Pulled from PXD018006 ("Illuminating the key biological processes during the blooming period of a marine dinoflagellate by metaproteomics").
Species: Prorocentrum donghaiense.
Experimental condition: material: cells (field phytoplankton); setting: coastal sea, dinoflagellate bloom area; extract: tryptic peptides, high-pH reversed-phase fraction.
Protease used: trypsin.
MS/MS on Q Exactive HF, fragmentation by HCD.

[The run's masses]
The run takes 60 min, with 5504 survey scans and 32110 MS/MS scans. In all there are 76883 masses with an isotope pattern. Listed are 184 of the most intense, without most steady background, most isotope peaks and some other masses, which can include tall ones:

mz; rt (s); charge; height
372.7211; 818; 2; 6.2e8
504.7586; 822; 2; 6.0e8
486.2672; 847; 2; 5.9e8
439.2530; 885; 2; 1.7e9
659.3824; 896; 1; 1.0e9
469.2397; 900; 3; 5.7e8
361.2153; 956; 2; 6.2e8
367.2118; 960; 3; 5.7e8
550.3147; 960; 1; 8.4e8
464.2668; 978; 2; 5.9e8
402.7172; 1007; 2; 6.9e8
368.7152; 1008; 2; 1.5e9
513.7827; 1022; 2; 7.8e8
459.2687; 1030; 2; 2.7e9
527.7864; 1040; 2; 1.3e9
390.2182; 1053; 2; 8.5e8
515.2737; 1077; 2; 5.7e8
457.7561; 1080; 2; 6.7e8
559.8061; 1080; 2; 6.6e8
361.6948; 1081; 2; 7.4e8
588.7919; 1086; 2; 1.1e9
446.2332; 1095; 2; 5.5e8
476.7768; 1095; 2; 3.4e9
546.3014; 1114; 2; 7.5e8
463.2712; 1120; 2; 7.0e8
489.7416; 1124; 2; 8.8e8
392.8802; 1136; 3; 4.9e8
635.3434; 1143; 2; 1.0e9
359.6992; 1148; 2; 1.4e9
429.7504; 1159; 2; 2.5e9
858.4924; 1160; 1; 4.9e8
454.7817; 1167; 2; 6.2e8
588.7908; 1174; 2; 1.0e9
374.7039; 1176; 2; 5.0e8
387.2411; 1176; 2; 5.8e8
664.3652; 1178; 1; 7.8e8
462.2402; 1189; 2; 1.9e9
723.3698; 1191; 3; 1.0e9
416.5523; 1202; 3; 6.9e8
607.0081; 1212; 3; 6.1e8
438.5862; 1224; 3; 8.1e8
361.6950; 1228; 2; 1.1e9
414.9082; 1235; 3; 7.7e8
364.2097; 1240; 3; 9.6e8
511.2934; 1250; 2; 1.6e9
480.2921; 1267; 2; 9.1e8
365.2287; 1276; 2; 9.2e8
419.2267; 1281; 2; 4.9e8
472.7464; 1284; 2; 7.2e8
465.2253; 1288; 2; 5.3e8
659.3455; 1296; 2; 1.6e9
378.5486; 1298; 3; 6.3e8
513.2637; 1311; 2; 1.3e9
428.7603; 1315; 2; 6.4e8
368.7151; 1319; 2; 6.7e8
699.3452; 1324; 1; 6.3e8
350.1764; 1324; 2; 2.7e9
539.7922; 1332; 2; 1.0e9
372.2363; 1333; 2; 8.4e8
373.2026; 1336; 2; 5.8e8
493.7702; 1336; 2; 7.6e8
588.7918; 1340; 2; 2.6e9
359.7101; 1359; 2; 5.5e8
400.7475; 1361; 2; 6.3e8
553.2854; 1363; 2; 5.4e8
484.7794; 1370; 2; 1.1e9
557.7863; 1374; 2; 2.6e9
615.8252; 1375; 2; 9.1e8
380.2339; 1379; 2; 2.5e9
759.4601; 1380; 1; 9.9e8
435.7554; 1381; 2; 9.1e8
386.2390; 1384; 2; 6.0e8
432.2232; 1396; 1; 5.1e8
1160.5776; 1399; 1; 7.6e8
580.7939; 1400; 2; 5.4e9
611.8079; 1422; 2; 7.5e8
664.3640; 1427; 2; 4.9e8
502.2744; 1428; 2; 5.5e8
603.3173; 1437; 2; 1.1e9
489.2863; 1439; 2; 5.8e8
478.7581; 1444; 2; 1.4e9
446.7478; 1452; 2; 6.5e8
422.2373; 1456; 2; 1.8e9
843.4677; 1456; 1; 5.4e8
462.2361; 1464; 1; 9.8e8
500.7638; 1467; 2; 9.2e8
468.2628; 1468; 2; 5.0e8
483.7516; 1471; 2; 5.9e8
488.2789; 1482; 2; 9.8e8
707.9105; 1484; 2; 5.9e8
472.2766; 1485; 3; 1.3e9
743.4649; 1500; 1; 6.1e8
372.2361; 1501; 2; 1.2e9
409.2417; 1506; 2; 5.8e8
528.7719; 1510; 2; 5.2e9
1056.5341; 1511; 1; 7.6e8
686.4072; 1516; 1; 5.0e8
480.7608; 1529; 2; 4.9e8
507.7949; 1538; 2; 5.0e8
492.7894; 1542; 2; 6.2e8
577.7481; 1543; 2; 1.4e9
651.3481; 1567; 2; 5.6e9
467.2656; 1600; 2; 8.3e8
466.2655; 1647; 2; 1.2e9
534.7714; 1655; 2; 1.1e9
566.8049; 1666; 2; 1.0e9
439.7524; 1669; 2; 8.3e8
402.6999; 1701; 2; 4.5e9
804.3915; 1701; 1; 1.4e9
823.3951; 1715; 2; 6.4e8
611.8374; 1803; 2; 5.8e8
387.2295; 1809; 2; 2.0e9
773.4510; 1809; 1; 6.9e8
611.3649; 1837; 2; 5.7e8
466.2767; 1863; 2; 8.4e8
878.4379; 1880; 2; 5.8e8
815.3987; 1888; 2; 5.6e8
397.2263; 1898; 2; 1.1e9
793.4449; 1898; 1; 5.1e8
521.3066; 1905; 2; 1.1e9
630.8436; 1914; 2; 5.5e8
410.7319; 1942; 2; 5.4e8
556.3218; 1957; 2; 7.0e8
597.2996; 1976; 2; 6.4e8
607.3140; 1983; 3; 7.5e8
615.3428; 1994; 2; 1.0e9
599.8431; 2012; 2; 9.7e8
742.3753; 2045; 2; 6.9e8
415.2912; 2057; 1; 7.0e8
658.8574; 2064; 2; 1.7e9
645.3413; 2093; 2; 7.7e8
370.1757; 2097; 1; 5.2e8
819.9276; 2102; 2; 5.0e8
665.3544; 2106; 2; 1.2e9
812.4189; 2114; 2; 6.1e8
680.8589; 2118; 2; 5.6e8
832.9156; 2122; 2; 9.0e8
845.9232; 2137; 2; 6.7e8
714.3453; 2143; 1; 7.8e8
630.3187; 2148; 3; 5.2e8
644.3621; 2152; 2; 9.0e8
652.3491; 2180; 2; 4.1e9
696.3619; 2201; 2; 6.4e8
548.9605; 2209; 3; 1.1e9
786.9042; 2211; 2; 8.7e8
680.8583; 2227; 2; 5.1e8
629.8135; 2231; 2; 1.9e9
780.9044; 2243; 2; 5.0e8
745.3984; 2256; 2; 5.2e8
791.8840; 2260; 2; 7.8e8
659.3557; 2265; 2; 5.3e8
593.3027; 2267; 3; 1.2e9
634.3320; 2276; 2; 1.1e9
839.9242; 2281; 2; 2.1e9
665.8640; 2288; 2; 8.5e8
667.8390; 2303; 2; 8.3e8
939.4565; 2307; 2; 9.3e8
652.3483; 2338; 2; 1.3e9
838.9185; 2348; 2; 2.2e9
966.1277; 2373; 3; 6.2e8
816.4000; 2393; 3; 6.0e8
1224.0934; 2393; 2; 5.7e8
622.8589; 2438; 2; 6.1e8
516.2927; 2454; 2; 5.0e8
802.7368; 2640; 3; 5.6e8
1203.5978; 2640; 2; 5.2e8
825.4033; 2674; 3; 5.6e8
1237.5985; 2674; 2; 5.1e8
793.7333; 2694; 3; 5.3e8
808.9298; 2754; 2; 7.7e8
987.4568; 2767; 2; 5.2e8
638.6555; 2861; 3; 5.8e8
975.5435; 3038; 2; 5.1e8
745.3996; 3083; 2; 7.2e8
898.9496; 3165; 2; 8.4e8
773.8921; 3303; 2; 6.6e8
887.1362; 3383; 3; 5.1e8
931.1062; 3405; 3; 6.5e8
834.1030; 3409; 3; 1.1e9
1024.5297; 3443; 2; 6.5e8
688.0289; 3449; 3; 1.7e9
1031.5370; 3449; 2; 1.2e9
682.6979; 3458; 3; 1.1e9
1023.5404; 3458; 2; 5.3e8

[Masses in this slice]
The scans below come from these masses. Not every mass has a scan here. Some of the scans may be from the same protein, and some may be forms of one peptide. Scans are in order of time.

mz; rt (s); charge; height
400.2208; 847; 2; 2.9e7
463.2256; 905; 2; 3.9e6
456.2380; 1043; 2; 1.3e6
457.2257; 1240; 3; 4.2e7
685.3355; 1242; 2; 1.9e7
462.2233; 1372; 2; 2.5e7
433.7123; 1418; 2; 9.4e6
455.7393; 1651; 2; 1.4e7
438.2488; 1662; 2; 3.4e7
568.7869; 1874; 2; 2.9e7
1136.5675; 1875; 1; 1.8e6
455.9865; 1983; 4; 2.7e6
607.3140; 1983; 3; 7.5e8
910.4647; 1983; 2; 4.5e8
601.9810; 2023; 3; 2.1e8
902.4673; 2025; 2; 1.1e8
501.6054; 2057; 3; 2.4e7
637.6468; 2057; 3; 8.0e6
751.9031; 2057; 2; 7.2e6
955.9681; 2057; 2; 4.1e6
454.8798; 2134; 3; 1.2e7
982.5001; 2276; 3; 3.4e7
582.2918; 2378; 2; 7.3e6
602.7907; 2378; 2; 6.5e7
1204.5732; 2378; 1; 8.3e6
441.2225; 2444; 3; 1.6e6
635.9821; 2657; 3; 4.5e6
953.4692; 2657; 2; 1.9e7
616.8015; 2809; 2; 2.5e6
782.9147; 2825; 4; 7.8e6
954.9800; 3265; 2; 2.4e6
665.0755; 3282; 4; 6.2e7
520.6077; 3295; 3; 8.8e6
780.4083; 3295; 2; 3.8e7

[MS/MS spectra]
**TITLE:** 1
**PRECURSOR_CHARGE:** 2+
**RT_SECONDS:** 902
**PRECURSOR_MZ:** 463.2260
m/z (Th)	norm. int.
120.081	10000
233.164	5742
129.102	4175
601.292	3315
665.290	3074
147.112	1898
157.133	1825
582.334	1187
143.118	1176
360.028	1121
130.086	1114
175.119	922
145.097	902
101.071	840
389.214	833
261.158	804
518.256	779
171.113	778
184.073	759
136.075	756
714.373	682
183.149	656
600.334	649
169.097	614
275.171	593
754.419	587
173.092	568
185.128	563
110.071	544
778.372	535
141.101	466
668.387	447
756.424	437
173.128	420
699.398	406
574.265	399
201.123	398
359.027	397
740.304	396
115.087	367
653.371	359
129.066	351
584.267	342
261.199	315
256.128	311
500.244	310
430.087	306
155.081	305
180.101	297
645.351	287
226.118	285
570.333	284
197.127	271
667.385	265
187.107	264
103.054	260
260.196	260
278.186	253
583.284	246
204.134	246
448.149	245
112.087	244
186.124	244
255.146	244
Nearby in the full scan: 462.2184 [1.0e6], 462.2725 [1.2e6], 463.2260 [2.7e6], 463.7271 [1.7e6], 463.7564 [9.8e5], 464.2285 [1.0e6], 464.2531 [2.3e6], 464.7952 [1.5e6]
Candidate sequences:
- FIM(+15.99)ENGAK (prob. 98%)
From: 40S ribosomal protein S3 (PCOR1329_LOCUS20157, A0ABN9RFS7, Prorocentrum cordatum)
Peak labels: immonium F = 120.081, a2 = 233.164, y1-H2O = 129.102, y6-CH4SO = 601.292, y6 = 665.290, y1 = 147.112, y1-NH3 = 130.086, int(GA-CO) = 101.071, y4 = 389.214, b2 = 261.158, y5 = 518.256, y7-CH4SO = 714.373, y3 = 275.171, y7 = 778.372, y2-NH3 = 201.123, int(GA) = 129.066, y5-H2O = 500.244, int(M(+15.99)ENG) = 448.149

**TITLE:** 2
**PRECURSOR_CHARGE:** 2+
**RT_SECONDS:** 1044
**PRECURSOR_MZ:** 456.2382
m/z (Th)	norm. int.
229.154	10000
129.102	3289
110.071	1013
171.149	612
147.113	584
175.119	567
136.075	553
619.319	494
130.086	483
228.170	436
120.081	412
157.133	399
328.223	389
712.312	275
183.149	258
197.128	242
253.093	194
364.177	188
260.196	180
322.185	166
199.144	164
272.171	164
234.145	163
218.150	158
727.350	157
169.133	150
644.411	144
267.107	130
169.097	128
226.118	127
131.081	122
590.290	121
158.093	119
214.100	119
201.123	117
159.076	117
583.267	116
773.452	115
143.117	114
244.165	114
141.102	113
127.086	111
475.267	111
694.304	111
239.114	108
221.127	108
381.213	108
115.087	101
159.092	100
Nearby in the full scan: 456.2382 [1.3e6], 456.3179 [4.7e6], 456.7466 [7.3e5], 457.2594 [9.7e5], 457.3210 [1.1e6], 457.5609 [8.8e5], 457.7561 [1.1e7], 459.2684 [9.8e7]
Candidate sequences:
- AIHDWAAK (prob. 80%)
- something unlisted (prob. 20%)
From: Acyl-coenzyme A oxidase (PCOR1329_LOCUS56223, A0ABN9VBJ2, Prorocentrum cordatum), if the peptide is right
Peak labels: y1-H2O = 129.102, immonium H = 110.071, y1 = 147.113, y1-NH3 = 130.086, a2 = 157.133, y6^2 = 364.177, b3 = 322.185, y2 = 218.150, y6 = 727.350, y5 = 590.290, y2-NH3 = 201.123, y4 = 475.267, immonium W = 159.092

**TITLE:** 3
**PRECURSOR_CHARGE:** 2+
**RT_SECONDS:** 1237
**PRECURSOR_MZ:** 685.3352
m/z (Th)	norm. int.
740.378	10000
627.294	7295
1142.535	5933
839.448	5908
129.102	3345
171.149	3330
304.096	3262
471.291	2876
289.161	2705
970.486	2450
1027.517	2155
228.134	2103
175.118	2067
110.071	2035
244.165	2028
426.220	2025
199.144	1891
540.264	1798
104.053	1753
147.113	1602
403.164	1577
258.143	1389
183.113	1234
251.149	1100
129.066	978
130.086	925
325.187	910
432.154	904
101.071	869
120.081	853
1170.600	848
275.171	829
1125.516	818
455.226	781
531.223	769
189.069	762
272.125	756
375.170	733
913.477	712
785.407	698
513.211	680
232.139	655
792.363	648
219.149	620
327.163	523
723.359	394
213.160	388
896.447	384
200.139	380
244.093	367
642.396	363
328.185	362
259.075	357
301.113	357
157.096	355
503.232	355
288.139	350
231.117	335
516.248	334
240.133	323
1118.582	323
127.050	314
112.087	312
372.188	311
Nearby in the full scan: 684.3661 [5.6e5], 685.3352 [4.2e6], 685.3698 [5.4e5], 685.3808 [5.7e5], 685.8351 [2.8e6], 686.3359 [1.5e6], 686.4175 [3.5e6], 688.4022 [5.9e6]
Candidate sequences:
- AGVN(+0.98)GMVLSNHGGR (prob. 99%)
From: Uncharacterized protein (PCOR1329_LOCUS34230, A0ABN9T029, Prorocentrum cordatum)
Peak labels: y7 = 740.378, y6 = 627.294, y11 = 1142.535, y8 = 839.448, int(GV-CO) = 129.102, int(N(+0.98)GM) = 304.096, y3 = 289.161, y9 = 970.486, y10 = 1027.517, b3 = 228.134, y1 = 175.118, immonium H = 110.071, y4 = 426.220, y5 = 540.264, immonium M = 104.053, int(VN(+0.98)GM) = 403.164, b2 = 129.066, a2 = 101.071, y11-NH3 = 1125.516, b6 = 531.223, int(GM) = 189.069, int(GVN(+0.98)) = 272.125, b6-H2O = 513.211, y2 = 232.139, y7-NH3 = 723.359, int(VL) = 213.160, a3 = 200.139, int(GV) = 157.096, int(GMV) = 288.139, int(MV) = 231.117, immonium R-NH3 = 112.087

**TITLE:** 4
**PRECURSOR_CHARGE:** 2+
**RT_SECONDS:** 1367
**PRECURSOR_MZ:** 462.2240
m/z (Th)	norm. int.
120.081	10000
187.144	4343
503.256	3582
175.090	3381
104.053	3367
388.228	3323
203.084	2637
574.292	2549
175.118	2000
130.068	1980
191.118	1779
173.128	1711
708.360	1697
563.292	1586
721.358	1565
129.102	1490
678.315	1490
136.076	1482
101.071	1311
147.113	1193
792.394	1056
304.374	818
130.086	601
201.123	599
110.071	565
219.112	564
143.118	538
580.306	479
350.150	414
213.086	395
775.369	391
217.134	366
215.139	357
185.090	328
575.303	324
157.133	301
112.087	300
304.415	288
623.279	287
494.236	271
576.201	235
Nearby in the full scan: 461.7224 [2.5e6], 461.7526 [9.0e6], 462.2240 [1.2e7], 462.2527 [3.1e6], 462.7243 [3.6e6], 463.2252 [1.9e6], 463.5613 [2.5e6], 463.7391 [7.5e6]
Candidate sequences:
- MAFAN(+0.98)GVGR (prob. 99%)
From: phosphoglucomutase (alpha-D-glucose-1,6-bisphosphate-dependent) (PCOR1329_LOCUS81938, A0ABN9Y2K1, Prorocentrum cordatum)
Peak labels: immonium F = 120.081, y5 = 503.256, a2 = 175.090, immonium M = 104.053, y4 = 388.228, b2 = 203.084, y6 = 574.292, y1 = 175.118, int(AF-CO) = 191.118, y7 = 721.358, y8 = 792.394, int(AF) = 219.112, b3 = 350.150, y8-NH3 = 775.369, immonium R-NH3 = 112.087

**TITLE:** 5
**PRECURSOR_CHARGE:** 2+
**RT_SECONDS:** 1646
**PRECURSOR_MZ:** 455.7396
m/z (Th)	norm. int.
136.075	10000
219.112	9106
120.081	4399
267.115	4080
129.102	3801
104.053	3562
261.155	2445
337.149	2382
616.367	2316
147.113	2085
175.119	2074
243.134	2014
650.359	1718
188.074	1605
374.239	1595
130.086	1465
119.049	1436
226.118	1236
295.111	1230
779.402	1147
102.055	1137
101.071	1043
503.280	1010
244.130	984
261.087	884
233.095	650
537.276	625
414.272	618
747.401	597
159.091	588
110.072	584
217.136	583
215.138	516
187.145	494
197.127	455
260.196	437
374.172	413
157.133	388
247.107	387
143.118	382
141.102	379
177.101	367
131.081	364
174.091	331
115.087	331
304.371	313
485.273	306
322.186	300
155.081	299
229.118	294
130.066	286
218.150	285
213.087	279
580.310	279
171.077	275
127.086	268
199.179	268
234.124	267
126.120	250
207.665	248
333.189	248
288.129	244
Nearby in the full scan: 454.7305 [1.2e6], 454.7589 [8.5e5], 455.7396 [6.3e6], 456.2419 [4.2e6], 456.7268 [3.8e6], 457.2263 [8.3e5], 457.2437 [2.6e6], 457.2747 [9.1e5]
Candidate sequences:
- YMIELNK (prob. 95%)
From: fructose-bisphosphatase (PCOR1329_LOCUS48427, A0ABN9UGV3, Prorocentrum cordatum)
Peak labels: immonium Y = 136.075, a2 = 267.115, y1-H2O = 129.102, immonium M = 104.053, y2 = 261.155, y5 = 616.367, y1 = 147.113, int(IE) = 243.134, y3 = 374.239, y1-NH3 = 130.086, b2 = 295.111, immonium E = 102.055, y4 = 503.280, y2-NH3 = 244.130, y6 = 747.401, int(IE-CO) = 215.138, int(MIE) = 374.172, y4-H2O = 485.273

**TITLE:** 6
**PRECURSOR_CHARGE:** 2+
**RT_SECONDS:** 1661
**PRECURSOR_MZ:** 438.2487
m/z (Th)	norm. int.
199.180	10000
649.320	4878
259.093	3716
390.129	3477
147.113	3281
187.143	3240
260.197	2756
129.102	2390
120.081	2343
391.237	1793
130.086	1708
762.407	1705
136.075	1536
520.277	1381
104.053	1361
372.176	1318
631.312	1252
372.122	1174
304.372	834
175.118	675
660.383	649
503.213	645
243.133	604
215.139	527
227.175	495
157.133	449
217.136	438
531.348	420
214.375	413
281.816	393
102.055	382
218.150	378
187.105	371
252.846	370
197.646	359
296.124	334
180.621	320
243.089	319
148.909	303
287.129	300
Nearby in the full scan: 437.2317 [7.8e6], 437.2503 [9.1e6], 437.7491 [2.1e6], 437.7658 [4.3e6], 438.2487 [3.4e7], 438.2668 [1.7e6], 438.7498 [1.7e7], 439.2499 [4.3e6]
Candidate sequences:
- LLEEMLK (prob. 50%)
- LIEEMIK (prob. 50%)
From: RRM domain-containing protein (PCOR1329_LOCUS37341, A0ABN9TAY4, Prorocentrum cordatum)
Peak labels for the leading candidate: a2 = 199.180, y5 = 649.320, int(EE) = 259.093, y1 = 147.113, y2 = 260.197, y1-H2O = 129.102, y3 = 391.237, y1-NH3 = 130.086, y6 = 762.407, y4 = 520.277, immonium M = 104.053, int(LEE) = 372.176, y5-H2O = 631.312, int(LEEM) = 503.213, int(LE) = 243.133, int(LE-CO) = 215.139, b2 = 227.175, immonium E = 102.055

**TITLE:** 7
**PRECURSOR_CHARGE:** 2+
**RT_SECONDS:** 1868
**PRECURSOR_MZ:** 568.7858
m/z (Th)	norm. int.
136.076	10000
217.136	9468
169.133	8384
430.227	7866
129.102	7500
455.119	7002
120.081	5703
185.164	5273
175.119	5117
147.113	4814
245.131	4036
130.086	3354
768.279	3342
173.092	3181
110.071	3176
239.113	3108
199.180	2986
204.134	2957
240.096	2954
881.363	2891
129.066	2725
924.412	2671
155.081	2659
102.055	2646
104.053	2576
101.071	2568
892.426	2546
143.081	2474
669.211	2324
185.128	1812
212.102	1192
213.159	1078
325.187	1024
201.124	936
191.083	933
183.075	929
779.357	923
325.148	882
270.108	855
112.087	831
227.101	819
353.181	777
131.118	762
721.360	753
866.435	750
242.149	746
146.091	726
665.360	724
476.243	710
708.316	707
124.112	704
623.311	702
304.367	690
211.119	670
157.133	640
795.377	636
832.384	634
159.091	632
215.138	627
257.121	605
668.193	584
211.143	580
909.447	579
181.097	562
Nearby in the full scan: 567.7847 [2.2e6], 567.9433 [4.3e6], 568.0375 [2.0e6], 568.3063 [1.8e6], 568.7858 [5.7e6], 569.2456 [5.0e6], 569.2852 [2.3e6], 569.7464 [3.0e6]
Candidate sequences:
- IMLAYDPEGK (prob. 99%)
From: 40S ribosomal protein S3 (PCOR1329_LOCUS20157, A0ABN9RFS7, Prorocentrum cordatum)
Peak labels: immonium Y = 136.076, a2 = 217.136, y4 = 430.227, y1-H2O = 129.102, y1 = 147.113, b2 = 245.131, y1-NH3 = 130.086, y2 = 204.134, immonium E = 102.055, immonium M = 104.053, y8 = 892.426, y7 = 779.357, y6 = 708.316

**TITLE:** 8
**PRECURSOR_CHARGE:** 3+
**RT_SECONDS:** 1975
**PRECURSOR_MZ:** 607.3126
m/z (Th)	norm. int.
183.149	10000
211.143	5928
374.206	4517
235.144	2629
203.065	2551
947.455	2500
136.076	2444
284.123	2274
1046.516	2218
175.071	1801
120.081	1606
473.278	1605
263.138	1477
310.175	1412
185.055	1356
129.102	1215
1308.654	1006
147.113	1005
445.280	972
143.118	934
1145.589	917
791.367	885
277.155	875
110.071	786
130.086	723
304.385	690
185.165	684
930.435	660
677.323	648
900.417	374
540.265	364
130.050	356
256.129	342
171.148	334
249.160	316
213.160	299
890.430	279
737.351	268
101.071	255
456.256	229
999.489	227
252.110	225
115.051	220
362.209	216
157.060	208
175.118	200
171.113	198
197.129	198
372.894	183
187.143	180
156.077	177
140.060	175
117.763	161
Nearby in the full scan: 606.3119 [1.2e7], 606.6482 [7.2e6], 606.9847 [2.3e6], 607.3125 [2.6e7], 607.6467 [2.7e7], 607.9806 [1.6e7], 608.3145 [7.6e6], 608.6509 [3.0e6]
Candidate sequences:
- DSVPIYVVGVNHTEYK (prob. 99%)
From: Glyceraldehyde-3-phosphate dehydrogenase (PCOR1329_LOCUS25192, A0ABN9S3R2, Prorocentrum cordatum)
Peak labels: int(PIY) = 374.206, b2 = 203.065, y8 = 947.455, immonium Y = 136.076, b3-H2O = 284.123, y9 = 1046.516, a2 = 175.071, int(VPIY) = 473.278, y2 = 310.175, b2-H2O = 185.055, y1-H2O = 129.102, y11 = 1308.654, y1 = 147.113, y10 = 1145.589, y6 = 791.367, immonium H = 110.071, y1-NH3 = 130.086, y8-NH3 = 930.435, y5 = 677.323, y4 = 540.265, y7 = 890.430, int(YVV) = 362.209

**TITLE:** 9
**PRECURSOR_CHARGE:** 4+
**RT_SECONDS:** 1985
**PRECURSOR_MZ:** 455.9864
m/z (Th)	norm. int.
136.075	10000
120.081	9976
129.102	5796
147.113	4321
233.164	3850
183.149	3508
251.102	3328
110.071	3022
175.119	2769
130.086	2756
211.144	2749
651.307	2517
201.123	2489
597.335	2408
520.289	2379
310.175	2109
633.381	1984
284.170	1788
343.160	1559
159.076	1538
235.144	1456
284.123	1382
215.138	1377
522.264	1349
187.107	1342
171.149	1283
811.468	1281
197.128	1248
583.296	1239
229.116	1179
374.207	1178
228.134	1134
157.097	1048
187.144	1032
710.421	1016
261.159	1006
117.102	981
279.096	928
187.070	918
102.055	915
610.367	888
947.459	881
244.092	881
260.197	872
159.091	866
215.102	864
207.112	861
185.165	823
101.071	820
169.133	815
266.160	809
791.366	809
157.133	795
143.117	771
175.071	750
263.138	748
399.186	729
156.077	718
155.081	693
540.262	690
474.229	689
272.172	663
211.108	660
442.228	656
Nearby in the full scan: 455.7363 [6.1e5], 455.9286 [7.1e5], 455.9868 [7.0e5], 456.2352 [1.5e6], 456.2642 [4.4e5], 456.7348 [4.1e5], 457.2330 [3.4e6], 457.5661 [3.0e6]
Candidate sequences:
- DSVPIYVVGVNHTEYK selected as M+1 (prob. 90%)
From: Glyceraldehyde-3-phosphate dehydrogenase (PCOR1329_LOCUS25192, A0ABN9S3R2, Prorocentrum cordatum)
Peak labels: immonium Y = 136.075, y1-H2O = 129.102, y1 = 147.113, immonium H = 110.071, y1-NH3 = 130.086, y2 = 310.175, b3-H2O = 284.123, int(PIY) = 374.207, immonium E = 102.055, y8 = 947.459, y6 = 791.366, a2 = 175.071, b4 = 399.186, y4 = 540.262, y8^2 = 474.229, y3-H2O^2 = 211.108

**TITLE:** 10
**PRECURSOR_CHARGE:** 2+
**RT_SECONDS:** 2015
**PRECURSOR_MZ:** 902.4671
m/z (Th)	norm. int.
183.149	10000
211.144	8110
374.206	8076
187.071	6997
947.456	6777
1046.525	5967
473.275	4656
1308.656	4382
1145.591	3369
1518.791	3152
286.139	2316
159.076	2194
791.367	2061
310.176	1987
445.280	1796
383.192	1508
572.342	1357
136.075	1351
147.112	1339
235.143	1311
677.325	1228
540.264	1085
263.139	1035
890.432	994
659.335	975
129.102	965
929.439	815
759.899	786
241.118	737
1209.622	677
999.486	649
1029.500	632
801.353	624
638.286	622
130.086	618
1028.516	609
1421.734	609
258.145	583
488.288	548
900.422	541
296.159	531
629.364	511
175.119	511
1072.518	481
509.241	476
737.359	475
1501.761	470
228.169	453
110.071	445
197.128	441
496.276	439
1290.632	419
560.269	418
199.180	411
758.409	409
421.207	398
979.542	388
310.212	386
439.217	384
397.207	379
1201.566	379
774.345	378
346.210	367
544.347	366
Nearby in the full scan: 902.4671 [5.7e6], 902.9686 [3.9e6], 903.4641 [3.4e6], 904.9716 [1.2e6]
Candidate sequences:
- DAVPIYVVGVNHTEYK (prob. 99%)
From: a variant or close relative of Glyceraldehyde-3-phosphate dehydrogenase (PCOR1329_LOCUS25192, A0ABN9S3R2, Prorocentrum cordatum)
Peak labels: int(PI-CO) = 183.149, int(PI) = 211.144, int(PIY) = 374.206, b2 = 187.071, y8 = 947.456, y9 = 1046.525, int(VPIY) = 473.275, y11 = 1308.656, y10 = 1145.591, y13 = 1518.791, b3 = 286.139, a2 = 159.076, y6 = 791.367, y2 = 310.176, b4 = 383.192, int(PIYVV) = 572.342, immonium Y = 136.075, y1 = 147.112, int(YV-CO) = 235.143, y5 = 677.325, y4 = 540.264, int(YV) = 263.139, y7 = 890.432, b6 = 659.335, y1-H2O = 129.102, y8-H2O = 929.439, y13^2 = 759.899, y9-NH3 = 1029.500, y1-NH3 = 130.086, y9-H2O = 1028.516, y12 = 1421.734, a3 = 258.145, int(PIYVVG) = 629.364, y13-NH3 = 1501.761, immonium H = 110.071, int(VP) = 197.128, b5 = 496.276, b7 = 758.409, y3-H2O = 421.207, int(VPI) = 310.212, y3 = 439.217, y6-NH3 = 774.345

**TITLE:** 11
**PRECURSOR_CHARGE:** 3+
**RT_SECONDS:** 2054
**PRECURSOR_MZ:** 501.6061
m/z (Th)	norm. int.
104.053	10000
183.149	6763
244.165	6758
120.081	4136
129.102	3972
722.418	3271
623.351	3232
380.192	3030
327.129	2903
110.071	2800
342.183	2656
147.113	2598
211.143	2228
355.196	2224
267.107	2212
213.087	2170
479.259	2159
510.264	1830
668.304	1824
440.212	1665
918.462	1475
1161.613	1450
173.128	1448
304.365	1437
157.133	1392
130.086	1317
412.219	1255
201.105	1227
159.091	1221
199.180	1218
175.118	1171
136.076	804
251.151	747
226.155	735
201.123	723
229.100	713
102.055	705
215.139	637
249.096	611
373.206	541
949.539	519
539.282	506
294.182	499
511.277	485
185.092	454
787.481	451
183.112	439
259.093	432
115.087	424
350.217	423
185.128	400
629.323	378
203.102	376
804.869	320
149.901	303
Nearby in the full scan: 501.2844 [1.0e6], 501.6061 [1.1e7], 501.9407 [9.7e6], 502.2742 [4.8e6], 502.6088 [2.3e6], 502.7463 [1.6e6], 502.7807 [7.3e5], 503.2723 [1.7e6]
Candidate sequences:
- MPLPDNIVIHEPK (prob. 99%)
From: 40S ribosomal protein S3 (PCOR1329_LOCUS20157, A0ABN9RFS7, Prorocentrum cordatum)
Peak labels: immonium M = 104.053, int(PL-CO) = 183.149, y2 = 244.165, y1-H2O = 129.102, y6 = 722.418, y5 = 623.351, int(IHE) = 380.192, int(PDN) = 327.129, immonium H = 110.071, b3 = 342.183, y1 = 147.113, int(PL) = 211.143, y3-H2O = 355.196, int(HE) = 267.107, int(PD) = 213.087, int(VIHE) = 479.259, y4 = 510.264, b6 = 668.304, int(LPDN) = 440.212, y10 = 1161.613, y1-NH3 = 130.086, a2 = 201.105, int(IH) = 251.151, y2-H2O = 226.155, b2 = 229.100, immonium E = 102.055, int(HE-H2O) = 249.096, y3 = 373.206, y8 = 949.539, int(PDNIV) = 539.282, int(PD-CO) = 185.092, int(VIH) = 350.217

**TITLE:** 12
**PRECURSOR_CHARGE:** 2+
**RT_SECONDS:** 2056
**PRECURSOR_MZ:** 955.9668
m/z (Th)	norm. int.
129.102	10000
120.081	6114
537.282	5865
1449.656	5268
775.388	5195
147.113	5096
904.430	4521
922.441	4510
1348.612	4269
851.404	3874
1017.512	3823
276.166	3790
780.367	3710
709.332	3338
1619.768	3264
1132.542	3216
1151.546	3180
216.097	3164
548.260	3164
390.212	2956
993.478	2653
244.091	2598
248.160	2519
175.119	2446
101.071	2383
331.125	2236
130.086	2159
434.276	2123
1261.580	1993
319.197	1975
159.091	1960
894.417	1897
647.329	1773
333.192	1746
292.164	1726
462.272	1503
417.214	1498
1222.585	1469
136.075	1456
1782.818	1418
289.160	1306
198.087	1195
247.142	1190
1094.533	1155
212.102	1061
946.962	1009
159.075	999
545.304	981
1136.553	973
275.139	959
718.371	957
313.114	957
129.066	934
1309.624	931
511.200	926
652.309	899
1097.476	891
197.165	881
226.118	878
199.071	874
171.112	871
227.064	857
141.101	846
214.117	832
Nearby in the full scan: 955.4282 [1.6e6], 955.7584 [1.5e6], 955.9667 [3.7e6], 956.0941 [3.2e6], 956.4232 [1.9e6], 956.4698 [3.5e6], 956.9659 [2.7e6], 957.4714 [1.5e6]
Candidate sequences:
- KYGLTSEDIEGAVMQNR (prob. 99%)
From: Protein C10 (PCOR1329_LOCUS53077, A0ABN9V1U3, Prorocentrum cordatum)
Peak labels: y13 = 1449.656, y7 = 775.388, y8 = 904.430, y12 = 1348.612, y9 = 1017.512, y15 = 1619.768, y10 = 1132.542, y4 = 548.260, y1 = 175.119, immonium Q = 101.071, a4 = 434.276, y11 = 1261.580, b8 = 894.417, y5 = 647.329, b2 = 292.164, b4 = 462.272, immonium Y = 136.075, y16 = 1782.818, y2 = 289.160, p-H2O^2 = 946.962, b5-H2O = 545.304, b10 = 1136.553, b2-NH3 = 275.139, y6 = 718.371

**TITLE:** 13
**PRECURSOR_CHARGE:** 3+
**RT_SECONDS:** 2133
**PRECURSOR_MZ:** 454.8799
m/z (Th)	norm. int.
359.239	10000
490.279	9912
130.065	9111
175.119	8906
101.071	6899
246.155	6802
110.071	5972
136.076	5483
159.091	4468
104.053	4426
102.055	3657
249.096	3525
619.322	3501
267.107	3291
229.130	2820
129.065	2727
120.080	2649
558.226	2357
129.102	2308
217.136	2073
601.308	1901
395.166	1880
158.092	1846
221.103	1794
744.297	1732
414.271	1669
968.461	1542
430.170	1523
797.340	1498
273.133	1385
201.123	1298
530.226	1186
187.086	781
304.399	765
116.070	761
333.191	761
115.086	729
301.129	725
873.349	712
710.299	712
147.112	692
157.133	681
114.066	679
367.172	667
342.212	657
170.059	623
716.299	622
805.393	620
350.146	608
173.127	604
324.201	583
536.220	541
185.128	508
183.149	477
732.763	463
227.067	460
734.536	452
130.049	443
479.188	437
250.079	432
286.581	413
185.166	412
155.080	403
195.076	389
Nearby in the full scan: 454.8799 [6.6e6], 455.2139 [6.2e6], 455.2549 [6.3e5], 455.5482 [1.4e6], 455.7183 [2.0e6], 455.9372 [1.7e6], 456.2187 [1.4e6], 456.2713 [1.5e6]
Candidate sequences:
- GAEHYWEMLAR (prob. 99%)
From: Uncharacterized protein (PCOR1329_LOCUS50945, A0ABN9URB3, Prorocentrum cordatum)
Peak labels: y3 = 359.239, y4 = 490.279, y1 = 175.119, a2 = 101.071, y2 = 246.155, immonium H = 110.071, immonium Y = 136.076, immonium W = 159.091, immonium M = 104.053, immonium E = 102.055, int(EH-H2O) = 249.096, y5 = 619.322, int(EH) = 267.107, y2-NH3 = 229.130, b2 = 129.065, b5 = 558.226, y5-H2O = 601.308, b4 = 395.166, y1-NH3 = 158.092, y7 = 968.461, int(EHY) = 430.170, int(HY-CO) = 273.133, int(HY) = 301.129, b7 = 873.349, int(LA-CO) = 157.133, a4 = 367.172, y3-NH3 = 342.212, y6 = 805.393, int(YW) = 350.146, int(LA) = 185.128, int(YWE) = 479.188

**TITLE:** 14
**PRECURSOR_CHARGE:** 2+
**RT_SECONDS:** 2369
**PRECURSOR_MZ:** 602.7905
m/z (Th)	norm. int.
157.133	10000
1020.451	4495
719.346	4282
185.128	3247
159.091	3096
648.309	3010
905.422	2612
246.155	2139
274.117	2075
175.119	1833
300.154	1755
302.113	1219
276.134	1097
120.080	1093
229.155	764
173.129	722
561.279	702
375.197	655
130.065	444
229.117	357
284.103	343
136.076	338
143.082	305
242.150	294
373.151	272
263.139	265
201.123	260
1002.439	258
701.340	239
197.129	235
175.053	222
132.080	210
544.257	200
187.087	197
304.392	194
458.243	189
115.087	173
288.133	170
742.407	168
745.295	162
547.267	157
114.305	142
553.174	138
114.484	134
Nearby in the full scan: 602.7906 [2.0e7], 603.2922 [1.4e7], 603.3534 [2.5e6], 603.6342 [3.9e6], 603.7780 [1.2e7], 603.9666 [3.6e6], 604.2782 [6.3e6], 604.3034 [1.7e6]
Candidate sequences:
- AIDWASWEAR (prob. 99%)
From: Uncharacterized protein (PCOR1329_LOCUS83989, A0ABN9YA89, Prorocentrum cordatum)
Peak labels: a2 = 157.133, y8 = 1020.451, y6 = 719.346, b2 = 185.128, immonium W = 159.091, y5 = 648.309, y7 = 905.422, y2 = 246.155, int(SW) = 274.117, y1 = 175.119, b3 = 300.154, int(DW) = 302.113, y4 = 561.279, y3 = 375.197, int(ID) = 229.117, int(DWA) = 373.151, int(ID-CO) = 201.123, y8-H2O = 1002.439, y6-H2O = 701.340

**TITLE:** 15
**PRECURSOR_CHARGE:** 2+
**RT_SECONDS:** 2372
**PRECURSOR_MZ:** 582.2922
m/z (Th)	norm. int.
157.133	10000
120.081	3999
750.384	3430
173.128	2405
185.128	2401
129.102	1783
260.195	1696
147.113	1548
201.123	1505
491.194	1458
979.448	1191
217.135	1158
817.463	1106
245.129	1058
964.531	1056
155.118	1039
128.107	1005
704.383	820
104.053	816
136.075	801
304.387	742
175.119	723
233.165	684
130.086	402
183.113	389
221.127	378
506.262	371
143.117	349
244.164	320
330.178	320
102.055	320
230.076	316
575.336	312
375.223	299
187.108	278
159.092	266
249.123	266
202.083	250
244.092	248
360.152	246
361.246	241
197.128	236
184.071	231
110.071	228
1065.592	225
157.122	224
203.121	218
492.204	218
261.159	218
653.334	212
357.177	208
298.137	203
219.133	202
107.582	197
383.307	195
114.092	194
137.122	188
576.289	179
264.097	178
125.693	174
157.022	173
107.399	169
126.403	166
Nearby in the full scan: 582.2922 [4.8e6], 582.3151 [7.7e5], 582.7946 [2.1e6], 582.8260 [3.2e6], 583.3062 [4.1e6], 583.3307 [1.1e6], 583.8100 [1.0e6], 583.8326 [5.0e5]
Candidate sequences:
- AINDPFMDLK (prob. 99%)
From: Glyceraldehyde-3-phosphate dehydrogenase (PCOR1329_LOCUS25192, A0ABN9S3R2, Prorocentrum cordatum)
Peak labels: a2 = 157.133, immonium F = 120.081, y6 = 750.384, b2 = 185.128, y1-H2O = 129.102, y2 = 260.195, y1 = 147.113, int(DPFM) = 491.194, y8 = 979.448, int(PF) = 245.129, immonium M = 104.053, y1-NH3 = 130.086, y4 = 506.262, int(ND) = 230.076, y3 = 375.223, int(ND-CO) = 202.083, int(DPF) = 360.152, y5 = 653.334

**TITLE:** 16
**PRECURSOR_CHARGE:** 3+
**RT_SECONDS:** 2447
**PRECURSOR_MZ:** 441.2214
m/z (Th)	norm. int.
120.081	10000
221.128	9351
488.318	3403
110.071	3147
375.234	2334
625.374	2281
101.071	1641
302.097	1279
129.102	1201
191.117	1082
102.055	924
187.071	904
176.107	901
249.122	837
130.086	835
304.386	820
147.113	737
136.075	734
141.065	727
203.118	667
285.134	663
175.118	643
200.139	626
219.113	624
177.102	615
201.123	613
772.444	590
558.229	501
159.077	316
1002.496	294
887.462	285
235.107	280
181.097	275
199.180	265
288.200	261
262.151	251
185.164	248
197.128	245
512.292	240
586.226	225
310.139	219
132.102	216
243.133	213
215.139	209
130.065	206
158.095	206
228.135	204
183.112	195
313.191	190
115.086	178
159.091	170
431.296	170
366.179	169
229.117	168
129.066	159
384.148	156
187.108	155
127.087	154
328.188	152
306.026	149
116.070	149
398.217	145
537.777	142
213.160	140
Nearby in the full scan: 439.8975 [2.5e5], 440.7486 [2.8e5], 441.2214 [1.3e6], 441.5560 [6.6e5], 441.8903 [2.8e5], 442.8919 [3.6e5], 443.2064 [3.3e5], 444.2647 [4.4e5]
Candidate sequences:
- TFADDFHLSRL (prob. 99%)
From: Acyl-coenzyme A oxidase (PCOR1329_LOCUS56223, A0ABN9VBJ2, Prorocentrum cordatum)
Peak labels: immonium F = 120.081, a2 = 221.128, y4 = 488.318, immonium H = 110.071, y3 = 375.234, y5 = 625.374, int(ADD) = 302.097, int(FA-CO) = 191.117, int(AD) = 187.071, b2 = 249.122, int(FH) = 285.134, int(FA) = 219.113, int(LS) = 201.123, y6 = 772.444, int(AD-CO) = 159.077, y8 = 1002.496, y7 = 887.462, y2 = 288.200, y1 = 132.102, int(LS-H2O) = 183.112, y5^2 = 313.191, int(FHL) = 398.217

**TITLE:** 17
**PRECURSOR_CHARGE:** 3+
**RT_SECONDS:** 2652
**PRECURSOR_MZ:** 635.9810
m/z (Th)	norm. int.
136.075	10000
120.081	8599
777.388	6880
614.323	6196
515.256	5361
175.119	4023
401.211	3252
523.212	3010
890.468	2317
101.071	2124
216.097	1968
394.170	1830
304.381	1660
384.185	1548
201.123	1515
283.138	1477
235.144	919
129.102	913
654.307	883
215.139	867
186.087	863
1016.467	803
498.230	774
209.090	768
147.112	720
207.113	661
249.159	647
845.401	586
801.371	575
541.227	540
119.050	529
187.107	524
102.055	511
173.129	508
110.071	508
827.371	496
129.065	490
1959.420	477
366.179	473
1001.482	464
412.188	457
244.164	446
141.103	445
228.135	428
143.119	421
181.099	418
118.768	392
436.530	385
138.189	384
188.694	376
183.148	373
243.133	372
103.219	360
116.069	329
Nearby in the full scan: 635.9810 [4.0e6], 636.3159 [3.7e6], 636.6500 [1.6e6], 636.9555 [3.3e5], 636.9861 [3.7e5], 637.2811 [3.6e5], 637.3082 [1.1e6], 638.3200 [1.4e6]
Candidate sequences:
- QPGQ(+0.98)ELFSQLYVNPER (prob. 85%)
- Q(+0.98)PGQELFSQLYVNPER (prob. 10%)
From: Uncharacterized protein (PCOR1329_LOCUS34230, A0ABN9T029, Prorocentrum cordatum)
Peak labels for the leading candidate: immonium Y = 136.075, immonium F = 120.081, y6 = 777.388, y5 = 614.323, y4 = 515.256, y1 = 175.119, y3 = 401.211, b5-H2O = 523.212, y7 = 890.468, a1 = 101.071, int(SQ) = 216.097, b4-H2O = 394.170, y3-NH3 = 384.185, b3 = 283.138, b6 = 654.307, int(EL-CO) = 215.139, b9 = 1016.467, y4-NH3 = 498.230, b2-NH3 = 209.090, b7 = 801.371, b5 = 541.227, immonium E = 102.055, b4 = 412.188, int(EL) = 243.133

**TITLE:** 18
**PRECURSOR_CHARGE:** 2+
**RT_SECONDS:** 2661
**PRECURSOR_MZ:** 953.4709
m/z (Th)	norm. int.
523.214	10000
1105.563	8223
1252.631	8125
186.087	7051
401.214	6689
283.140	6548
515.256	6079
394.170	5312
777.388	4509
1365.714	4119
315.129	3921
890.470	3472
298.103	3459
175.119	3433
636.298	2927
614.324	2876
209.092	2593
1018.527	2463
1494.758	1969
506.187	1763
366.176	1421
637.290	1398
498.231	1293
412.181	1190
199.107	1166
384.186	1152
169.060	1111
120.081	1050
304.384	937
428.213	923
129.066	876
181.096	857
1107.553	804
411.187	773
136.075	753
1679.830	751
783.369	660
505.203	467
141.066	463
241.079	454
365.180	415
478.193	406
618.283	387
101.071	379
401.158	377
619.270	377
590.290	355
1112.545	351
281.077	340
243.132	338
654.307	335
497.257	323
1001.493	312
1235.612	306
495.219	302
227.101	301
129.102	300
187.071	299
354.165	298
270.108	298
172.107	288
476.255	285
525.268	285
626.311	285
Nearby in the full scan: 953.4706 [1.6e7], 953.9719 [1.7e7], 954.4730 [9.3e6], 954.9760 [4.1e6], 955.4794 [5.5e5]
Same neutral mass as scan 17, at another charge and at about the same time. A modification may sit on another residue here, which would move the fragments between the two sites. The peaks in common include scan 17's b4, b6, y1, y3, y4, y5, y6 and y7.
Candidate sequences:
- Q(+0.98)PGQELFSQLYVNPER (prob. 90%)
- QPGQ(+0.98)ELFSQLYVNPER (prob. 5%)
From: Uncharacterized protein (PCOR1329_LOCUS34230, A0ABN9T029, Prorocentrum cordatum)
Peak labels for the leading candidate: b5-H2O = 523.214, y9 = 1105.563, y10 = 1252.631, int(GQ) = 186.087, y3 = 401.214, int(PGQ) = 283.140, y4 = 515.256, b4-H2O = 394.170, y6 = 777.388, y11 = 1365.714, int(GQE) = 315.129, y7 = 890.470, y1 = 175.119, b6-H2O = 636.298, y5 = 614.324, b2-H2O = 209.092, y8 = 1018.527, y12 = 1494.758, y4-NH3 = 498.231, b4 = 412.181, a2 = 199.107, y3-NH3 = 384.186, immonium F = 120.081, int(GQEL) = 428.213, immonium Y = 136.075, y14 = 1679.830, b7-H2O = 783.369, immonium Q = 101.071, int(EL) = 243.132, b6 = 654.307, y8-NH3 = 1001.493, y10-NH3 = 1235.612, b2 = 227.101, int(PGQEL) = 525.268, a6 = 626.311

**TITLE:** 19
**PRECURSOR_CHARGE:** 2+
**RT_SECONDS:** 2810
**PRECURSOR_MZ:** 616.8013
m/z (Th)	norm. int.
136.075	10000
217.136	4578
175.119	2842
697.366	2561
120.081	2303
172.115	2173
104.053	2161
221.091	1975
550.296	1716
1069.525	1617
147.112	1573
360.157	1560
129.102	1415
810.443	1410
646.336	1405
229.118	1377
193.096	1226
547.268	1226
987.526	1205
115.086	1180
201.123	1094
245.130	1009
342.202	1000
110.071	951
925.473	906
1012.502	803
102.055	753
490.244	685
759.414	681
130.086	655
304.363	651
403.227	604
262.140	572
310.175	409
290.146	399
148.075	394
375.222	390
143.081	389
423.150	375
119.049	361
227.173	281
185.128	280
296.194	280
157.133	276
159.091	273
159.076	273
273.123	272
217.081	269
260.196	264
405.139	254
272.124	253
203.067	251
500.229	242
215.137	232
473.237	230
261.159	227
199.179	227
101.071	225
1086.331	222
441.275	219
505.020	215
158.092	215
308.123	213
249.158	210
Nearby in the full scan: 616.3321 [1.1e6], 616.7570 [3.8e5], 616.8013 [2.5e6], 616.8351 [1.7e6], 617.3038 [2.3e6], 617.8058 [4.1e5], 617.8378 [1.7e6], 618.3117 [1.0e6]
Candidate sequences:
- YGSDLFFLDR (prob. 99%)
From: SMI1/KNR4 family protein (PCOR1329_LOCUS45643, A0ABN9U7G1, Prorocentrum cordatum)
Peak labels: immonium Y = 136.075, y1 = 175.119, y5 = 697.366, immonium F = 120.081, b2 = 221.091, y4 = 550.296, y9 = 1069.525, y6 = 810.443, int(DL) = 229.118, a2 = 193.096, int(DL-CO) = 201.123, y7 = 925.473, y8 = 1012.502, y3 = 403.227, y2 = 290.146, b4 = 423.150, y2-NH3 = 273.123, b4-H2O = 405.139, int(SD) = 203.067, int(LF) = 261.159, y1-NH3 = 158.092, b3 = 308.123

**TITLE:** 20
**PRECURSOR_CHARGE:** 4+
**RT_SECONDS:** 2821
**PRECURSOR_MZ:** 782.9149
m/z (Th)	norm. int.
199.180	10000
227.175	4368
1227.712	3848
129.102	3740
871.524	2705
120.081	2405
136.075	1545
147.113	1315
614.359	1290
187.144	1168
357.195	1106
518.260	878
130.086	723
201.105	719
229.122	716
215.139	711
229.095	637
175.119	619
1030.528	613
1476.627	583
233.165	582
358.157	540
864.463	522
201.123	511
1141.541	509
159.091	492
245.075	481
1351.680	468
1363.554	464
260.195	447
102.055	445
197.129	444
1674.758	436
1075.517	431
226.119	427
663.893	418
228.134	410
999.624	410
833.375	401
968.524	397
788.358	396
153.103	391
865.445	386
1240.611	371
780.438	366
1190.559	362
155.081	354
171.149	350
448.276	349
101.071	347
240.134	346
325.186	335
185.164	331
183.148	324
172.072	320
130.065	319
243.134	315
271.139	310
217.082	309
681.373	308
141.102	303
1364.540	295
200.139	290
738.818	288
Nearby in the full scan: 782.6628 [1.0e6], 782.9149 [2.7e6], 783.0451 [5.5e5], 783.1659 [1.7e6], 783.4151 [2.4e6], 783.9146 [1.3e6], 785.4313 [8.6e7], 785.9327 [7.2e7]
Candidate sequences:
- LILDEFGRELDDDGNVVPMKPQVVSTLK selected as M+1 (prob. 85%)
- something unlisted (prob. 15%)
From: Uncharacterized protein (PCOR1329_LOCUS50945, A0ABN9URB3, Prorocentrum cordatum)
Peak labels: a2 = 199.180, b2 = 227.175, y11 = 1227.712, y1-H2O = 129.102, y8 = 871.524, immonium F = 120.081, y1 = 147.113, y11^2 = 614.359, int(TL-CO) = 187.144, int(PMK) = 357.195, y1-NH3 = 130.086, int(TL) = 215.139, int(LDE) = 358.157, int(DE) = 245.075, y2 = 260.195, immonium E = 102.055, int(VP) = 197.129, int(PQ) = 226.119, y12^2 = 663.893, int(QV) = 228.134, y9 = 999.624, y4 = 448.276, immonium Q = 101.071, int(PQV) = 325.186, int(GN) = 172.072, int(EL) = 243.134, int(GNV) = 271.139, int(DE-CO) = 217.082, int(PMKPQV) = 681.373, int(QV-CO) = 200.139

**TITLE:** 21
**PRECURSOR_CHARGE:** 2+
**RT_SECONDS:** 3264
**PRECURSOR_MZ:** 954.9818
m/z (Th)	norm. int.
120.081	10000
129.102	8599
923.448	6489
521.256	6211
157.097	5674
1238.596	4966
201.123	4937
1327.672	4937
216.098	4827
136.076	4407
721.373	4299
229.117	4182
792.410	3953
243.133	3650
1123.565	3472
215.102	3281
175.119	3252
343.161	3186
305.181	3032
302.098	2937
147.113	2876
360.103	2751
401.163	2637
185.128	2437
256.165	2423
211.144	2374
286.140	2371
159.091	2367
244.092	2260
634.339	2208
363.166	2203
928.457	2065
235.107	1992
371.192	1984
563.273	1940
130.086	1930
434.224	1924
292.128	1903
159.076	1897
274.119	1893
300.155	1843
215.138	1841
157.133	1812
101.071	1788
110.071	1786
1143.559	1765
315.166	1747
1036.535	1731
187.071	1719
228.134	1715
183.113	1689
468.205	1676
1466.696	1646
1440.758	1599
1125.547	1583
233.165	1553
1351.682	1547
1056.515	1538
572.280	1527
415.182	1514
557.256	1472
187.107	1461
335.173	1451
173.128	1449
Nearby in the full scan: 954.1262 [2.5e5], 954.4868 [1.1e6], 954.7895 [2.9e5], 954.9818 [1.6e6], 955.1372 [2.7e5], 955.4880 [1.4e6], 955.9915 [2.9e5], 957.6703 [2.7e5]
Candidate sequences:
- GVVDADLN(+0.98)SIMASISEGTK selected as M+1 (prob. 90%)
From: fructose-bisphosphatase (PCOR1329_LOCUS48427, A0ABN9UGV3, Prorocentrum cordatum)
Peak labels: a2 = 129.102, y9 = 923.448, y5 = 521.256, b2 = 157.097, y12 = 1238.596, y7 = 721.373, y8 = 792.410, y11 = 1123.565, y3 = 305.181, int(DAD) = 302.098, y1 = 147.113, int(VDAD) = 401.163, b3 = 256.165, int(VDA) = 286.140, y6 = 634.339, b4 = 371.192, y1-NH3 = 130.086, y4 = 434.224, int(ADL) = 300.155, y10 = 1036.535, y14 = 1466.696, y13 = 1351.682, int(DADL) = 415.182, b6 = 557.256

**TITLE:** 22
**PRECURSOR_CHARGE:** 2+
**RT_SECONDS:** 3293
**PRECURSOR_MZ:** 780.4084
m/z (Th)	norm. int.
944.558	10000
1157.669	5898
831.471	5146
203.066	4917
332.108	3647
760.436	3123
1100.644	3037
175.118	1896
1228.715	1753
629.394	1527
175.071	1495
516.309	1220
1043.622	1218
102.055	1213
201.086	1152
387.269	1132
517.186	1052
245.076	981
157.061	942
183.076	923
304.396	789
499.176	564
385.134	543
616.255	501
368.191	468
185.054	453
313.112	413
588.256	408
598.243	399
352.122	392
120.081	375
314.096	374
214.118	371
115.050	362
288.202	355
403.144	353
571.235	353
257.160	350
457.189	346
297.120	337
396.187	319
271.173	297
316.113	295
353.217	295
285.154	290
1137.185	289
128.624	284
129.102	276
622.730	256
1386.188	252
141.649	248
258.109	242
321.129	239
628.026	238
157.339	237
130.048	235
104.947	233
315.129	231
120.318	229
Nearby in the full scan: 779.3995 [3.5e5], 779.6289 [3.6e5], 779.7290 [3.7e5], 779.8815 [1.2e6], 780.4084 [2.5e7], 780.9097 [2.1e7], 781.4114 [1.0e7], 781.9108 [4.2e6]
Candidate sequences:
- SDEAGGVLAMLEVIR (prob. 99%)
From: RRM domain-containing protein (PCOR1329_LOCUS37341, A0ABN9TAY4, Prorocentrum cordatum)
Peak labels: y8 = 944.558, y11 = 1157.669, y7 = 831.471, b2 = 203.066, b3 = 332.108, y6 = 760.436, y10 = 1100.644, y1 = 175.118, y5 = 629.394, a2 = 175.071, y4 = 516.309, y9 = 1043.622, immonium E = 102.055, int(EA) = 201.086, y3 = 387.269, b6 = 517.186, int(DE) = 245.076, int(EA-H2O) = 183.076, b6-H2O = 499.176, b4-H2O = 385.134, b7 = 616.255, b2-H2O = 185.054, a7 = 588.256, b7-H2O = 598.243, b3-H2O = 314.096, int(GGV) = 214.118, int(GG) = 115.050, y2 = 288.202, b4 = 403.144, y2-NH3 = 271.173, int(DEA) = 316.113, int(AGGV) = 285.154, int(EAG) = 258.109, int(EAGG) = 315.129

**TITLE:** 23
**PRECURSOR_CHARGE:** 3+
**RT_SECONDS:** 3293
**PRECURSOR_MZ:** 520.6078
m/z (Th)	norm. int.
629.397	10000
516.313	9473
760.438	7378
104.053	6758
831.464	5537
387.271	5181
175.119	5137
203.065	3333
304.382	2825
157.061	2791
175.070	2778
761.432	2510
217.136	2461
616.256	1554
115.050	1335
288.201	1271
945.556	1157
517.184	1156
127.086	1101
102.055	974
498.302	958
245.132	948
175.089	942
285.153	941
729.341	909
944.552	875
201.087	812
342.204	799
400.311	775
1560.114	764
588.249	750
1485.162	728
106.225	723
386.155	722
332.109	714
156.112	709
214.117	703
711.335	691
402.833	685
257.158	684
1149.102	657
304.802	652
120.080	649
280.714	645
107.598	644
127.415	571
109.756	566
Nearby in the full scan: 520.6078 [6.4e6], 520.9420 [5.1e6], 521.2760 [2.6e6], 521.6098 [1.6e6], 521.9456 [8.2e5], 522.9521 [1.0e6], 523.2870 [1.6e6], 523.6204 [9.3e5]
Same neutral mass as scan 22, at another charge and at about the same time. The peaks in common include scan 22's y1, y2, y3, y4, y5, y6, y7 and y8.
Candidate sequences:
- SDEAGGVLAMLEVIR (prob. 99%)
From: RRM domain-containing protein (PCOR1329_LOCUS37341, A0ABN9TAY4, Prorocentrum cordatum)
Peak labels: y5 = 629.397, y4 = 516.313, y6 = 760.438, immonium M = 104.053, y7 = 831.464, y3 = 387.271, y1 = 175.119, b2 = 203.065, a2 = 175.070, int(ML-CO) = 217.136, b7 = 616.256, int(GG) = 115.050, y2 = 288.201, b6 = 517.184, immonium E = 102.055, y4-H2O = 498.302, int(ML) = 245.132, int(AGGV) = 285.153, b8 = 729.341, y8 = 944.552, int(EA) = 201.087, int(LEV) = 342.204, b3 = 332.109, int(GGV) = 214.117, b8-H2O = 711.335

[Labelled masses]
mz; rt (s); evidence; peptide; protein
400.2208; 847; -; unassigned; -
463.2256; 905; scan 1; FIM(+15.99)ENGAK; 40S ribosomal protein S3 (A0ABN9RFS7)
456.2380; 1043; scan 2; AIHDWAAK (uncertain); Acyl-coenzyme A oxidase (A0ABN9VBJ2), if the peptide is right
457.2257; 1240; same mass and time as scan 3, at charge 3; AGVN(+0.98)GMVLSNHGGR; Uncharacterized protein (A0ABN9T029)
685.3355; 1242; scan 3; AGVN(+0.98)GMVLSNHGGR; Uncharacterized protein (A0ABN9T029)
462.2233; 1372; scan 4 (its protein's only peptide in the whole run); MAFAN(+0.98)GVGR; phosphoglucomutase (alpha-D-glucose-1,6-bisphosphate-dependent) (A0ABN9Y2K1) (rests on one peptide)
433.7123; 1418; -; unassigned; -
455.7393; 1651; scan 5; YMIELNK; fructose-bisphosphatase (A0ABN9UGV3)
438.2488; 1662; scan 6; LLEEMLK (I or L uncertain); RRM domain-containing protein (A0ABN9TAY4)
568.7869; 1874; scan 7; IMLAYDPEGK; 40S ribosomal protein S3 (A0ABN9RFS7)
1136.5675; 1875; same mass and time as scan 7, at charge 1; IMLAYDPEGK; 40S ribosomal protein S3 (A0ABN9RFS7)
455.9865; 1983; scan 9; DSVPIYVVGVNHTEYK selected as M+1; Glyceraldehyde-3-phosphate dehydrogenase (A0ABN9S3R2)
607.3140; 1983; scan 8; DSVPIYVVGVNHTEYK; Glyceraldehyde-3-phosphate dehydrogenase (A0ABN9S3R2)
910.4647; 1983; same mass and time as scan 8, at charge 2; DSVPIYVVGVNHTEYK; Glyceraldehyde-3-phosphate dehydrogenase (A0ABN9S3R2)
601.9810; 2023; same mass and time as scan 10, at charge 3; DAVPIYVVGVNHTEYK; a variant or close relative of Glyceraldehyde-3-phosphate dehydrogenase (A0ABN9S3R2)
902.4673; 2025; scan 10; DAVPIYVVGVNHTEYK; a variant or close relative of Glyceraldehyde-3-phosphate dehydrogenase (A0ABN9S3R2)
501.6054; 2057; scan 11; MPLPDNIVIHEPK; 40S ribosomal protein S3 (A0ABN9RFS7)
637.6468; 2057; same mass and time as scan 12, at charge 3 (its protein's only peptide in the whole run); KYGLTSEDIEGAVMQNR; Protein C10 (A0ABN9V1U3) (rests on one peptide)
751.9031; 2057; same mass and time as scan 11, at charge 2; MPLPDNIVIHEPK; 40S ribosomal protein S3 (A0ABN9RFS7)
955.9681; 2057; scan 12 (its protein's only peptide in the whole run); KYGLTSEDIEGAVMQNR; Protein C10 (A0ABN9V1U3) (rests on one peptide)
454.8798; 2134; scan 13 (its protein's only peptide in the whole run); GAEHYWEMLAR; Uncharacterized protein (A0ABN9URB3) (rests on one peptide)
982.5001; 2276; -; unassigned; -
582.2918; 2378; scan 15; AINDPFMDLK; Glyceraldehyde-3-phosphate dehydrogenase (A0ABN9S3R2)
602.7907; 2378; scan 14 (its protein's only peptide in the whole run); AIDWASWEAR; Uncharacterized protein (A0ABN9YA89) (rests on one peptide)
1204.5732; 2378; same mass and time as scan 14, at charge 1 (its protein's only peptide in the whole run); AIDWASWEAR; Uncharacterized protein (A0ABN9YA89) (rests on one peptide)
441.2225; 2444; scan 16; TFADDFHLSRL; Acyl-coenzyme A oxidase (A0ABN9VBJ2)
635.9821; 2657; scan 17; QPGQ(+0.98)ELFSQLYVNPER (site uncertain); Uncharacterized protein (A0ABN9T029)
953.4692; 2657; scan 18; Q(+0.98)PGQELFSQLYVNPER (site uncertain); Uncharacterized protein (A0ABN9T029)
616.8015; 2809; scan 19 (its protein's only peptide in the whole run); YGSDLFFLDR; SMI1/KNR4 family protein (A0ABN9U7G1) (rests on one peptide)
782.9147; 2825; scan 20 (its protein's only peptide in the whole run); LILDEFGRELDDDGNVVPMKPQVVSTLK selected as M+1; Uncharacterized protein (A0ABN9URB3) (rests on one peptide)
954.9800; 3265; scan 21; GVVDADLN(+0.98)SIMASISEGTK selected as M+1; fructose-bisphosphatase (A0ABN9UGV3)
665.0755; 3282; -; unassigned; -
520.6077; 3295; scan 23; SDEAGGVLAMLEVIR; RRM domain-containing protein (A0ABN9TAY4)
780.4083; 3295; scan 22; SDEAGGVLAMLEVIR; RRM domain-containing protein (A0ABN9TAY4)

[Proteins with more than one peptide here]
- Scans 1, 7 and 11: 3 peptides of 40S ribosomal protein S3 (PCOR1329_LOCUS20157, A0ABN9RFS7, Prorocentrum cordatum). These scans cover residues 127-134, 190-199 and 204-216 of its 235 residues.
- Scans 3, 17 and 18: 2 peptides of Uncharacterized protein (PCOR1329_LOCUS34230, A0ABN9T029, Prorocentrum cordatum). These scans cover residues 244-259 and 365-378 of its 512 residues.
- Scans 5 and 21: 2 peptides of fructose-bisphosphatase (PCOR1329_LOCUS48427, A0ABN9UGV3, Prorocentrum cordatum). These scans cover residues 56-62 and 64-82 of its 340 residues.
- Scans 6, 22 and 23: 2 peptides of RRM domain-containing protein (PCOR1329_LOCUS37341, A0ABN9TAY4, Prorocentrum cordatum). These scans cover residues 1091-1097 and 1261-1275 of its 1524 residues.
- Scans 8, 9, 10 and 15: 3 peptides of Glyceraldehyde-3-phosphate dehydrogenase (PCOR1329_LOCUS25192, A0ABN9S3R2, Prorocentrum cordatum) or of its close relatives.
- Scans 13 and 20: 2 peptides of Uncharacterized protein (PCOR1329_LOCUS50945, A0ABN9URB3, Prorocentrum cordatum). These scans cover residues 188-215 and 610-620 of its 628 residues.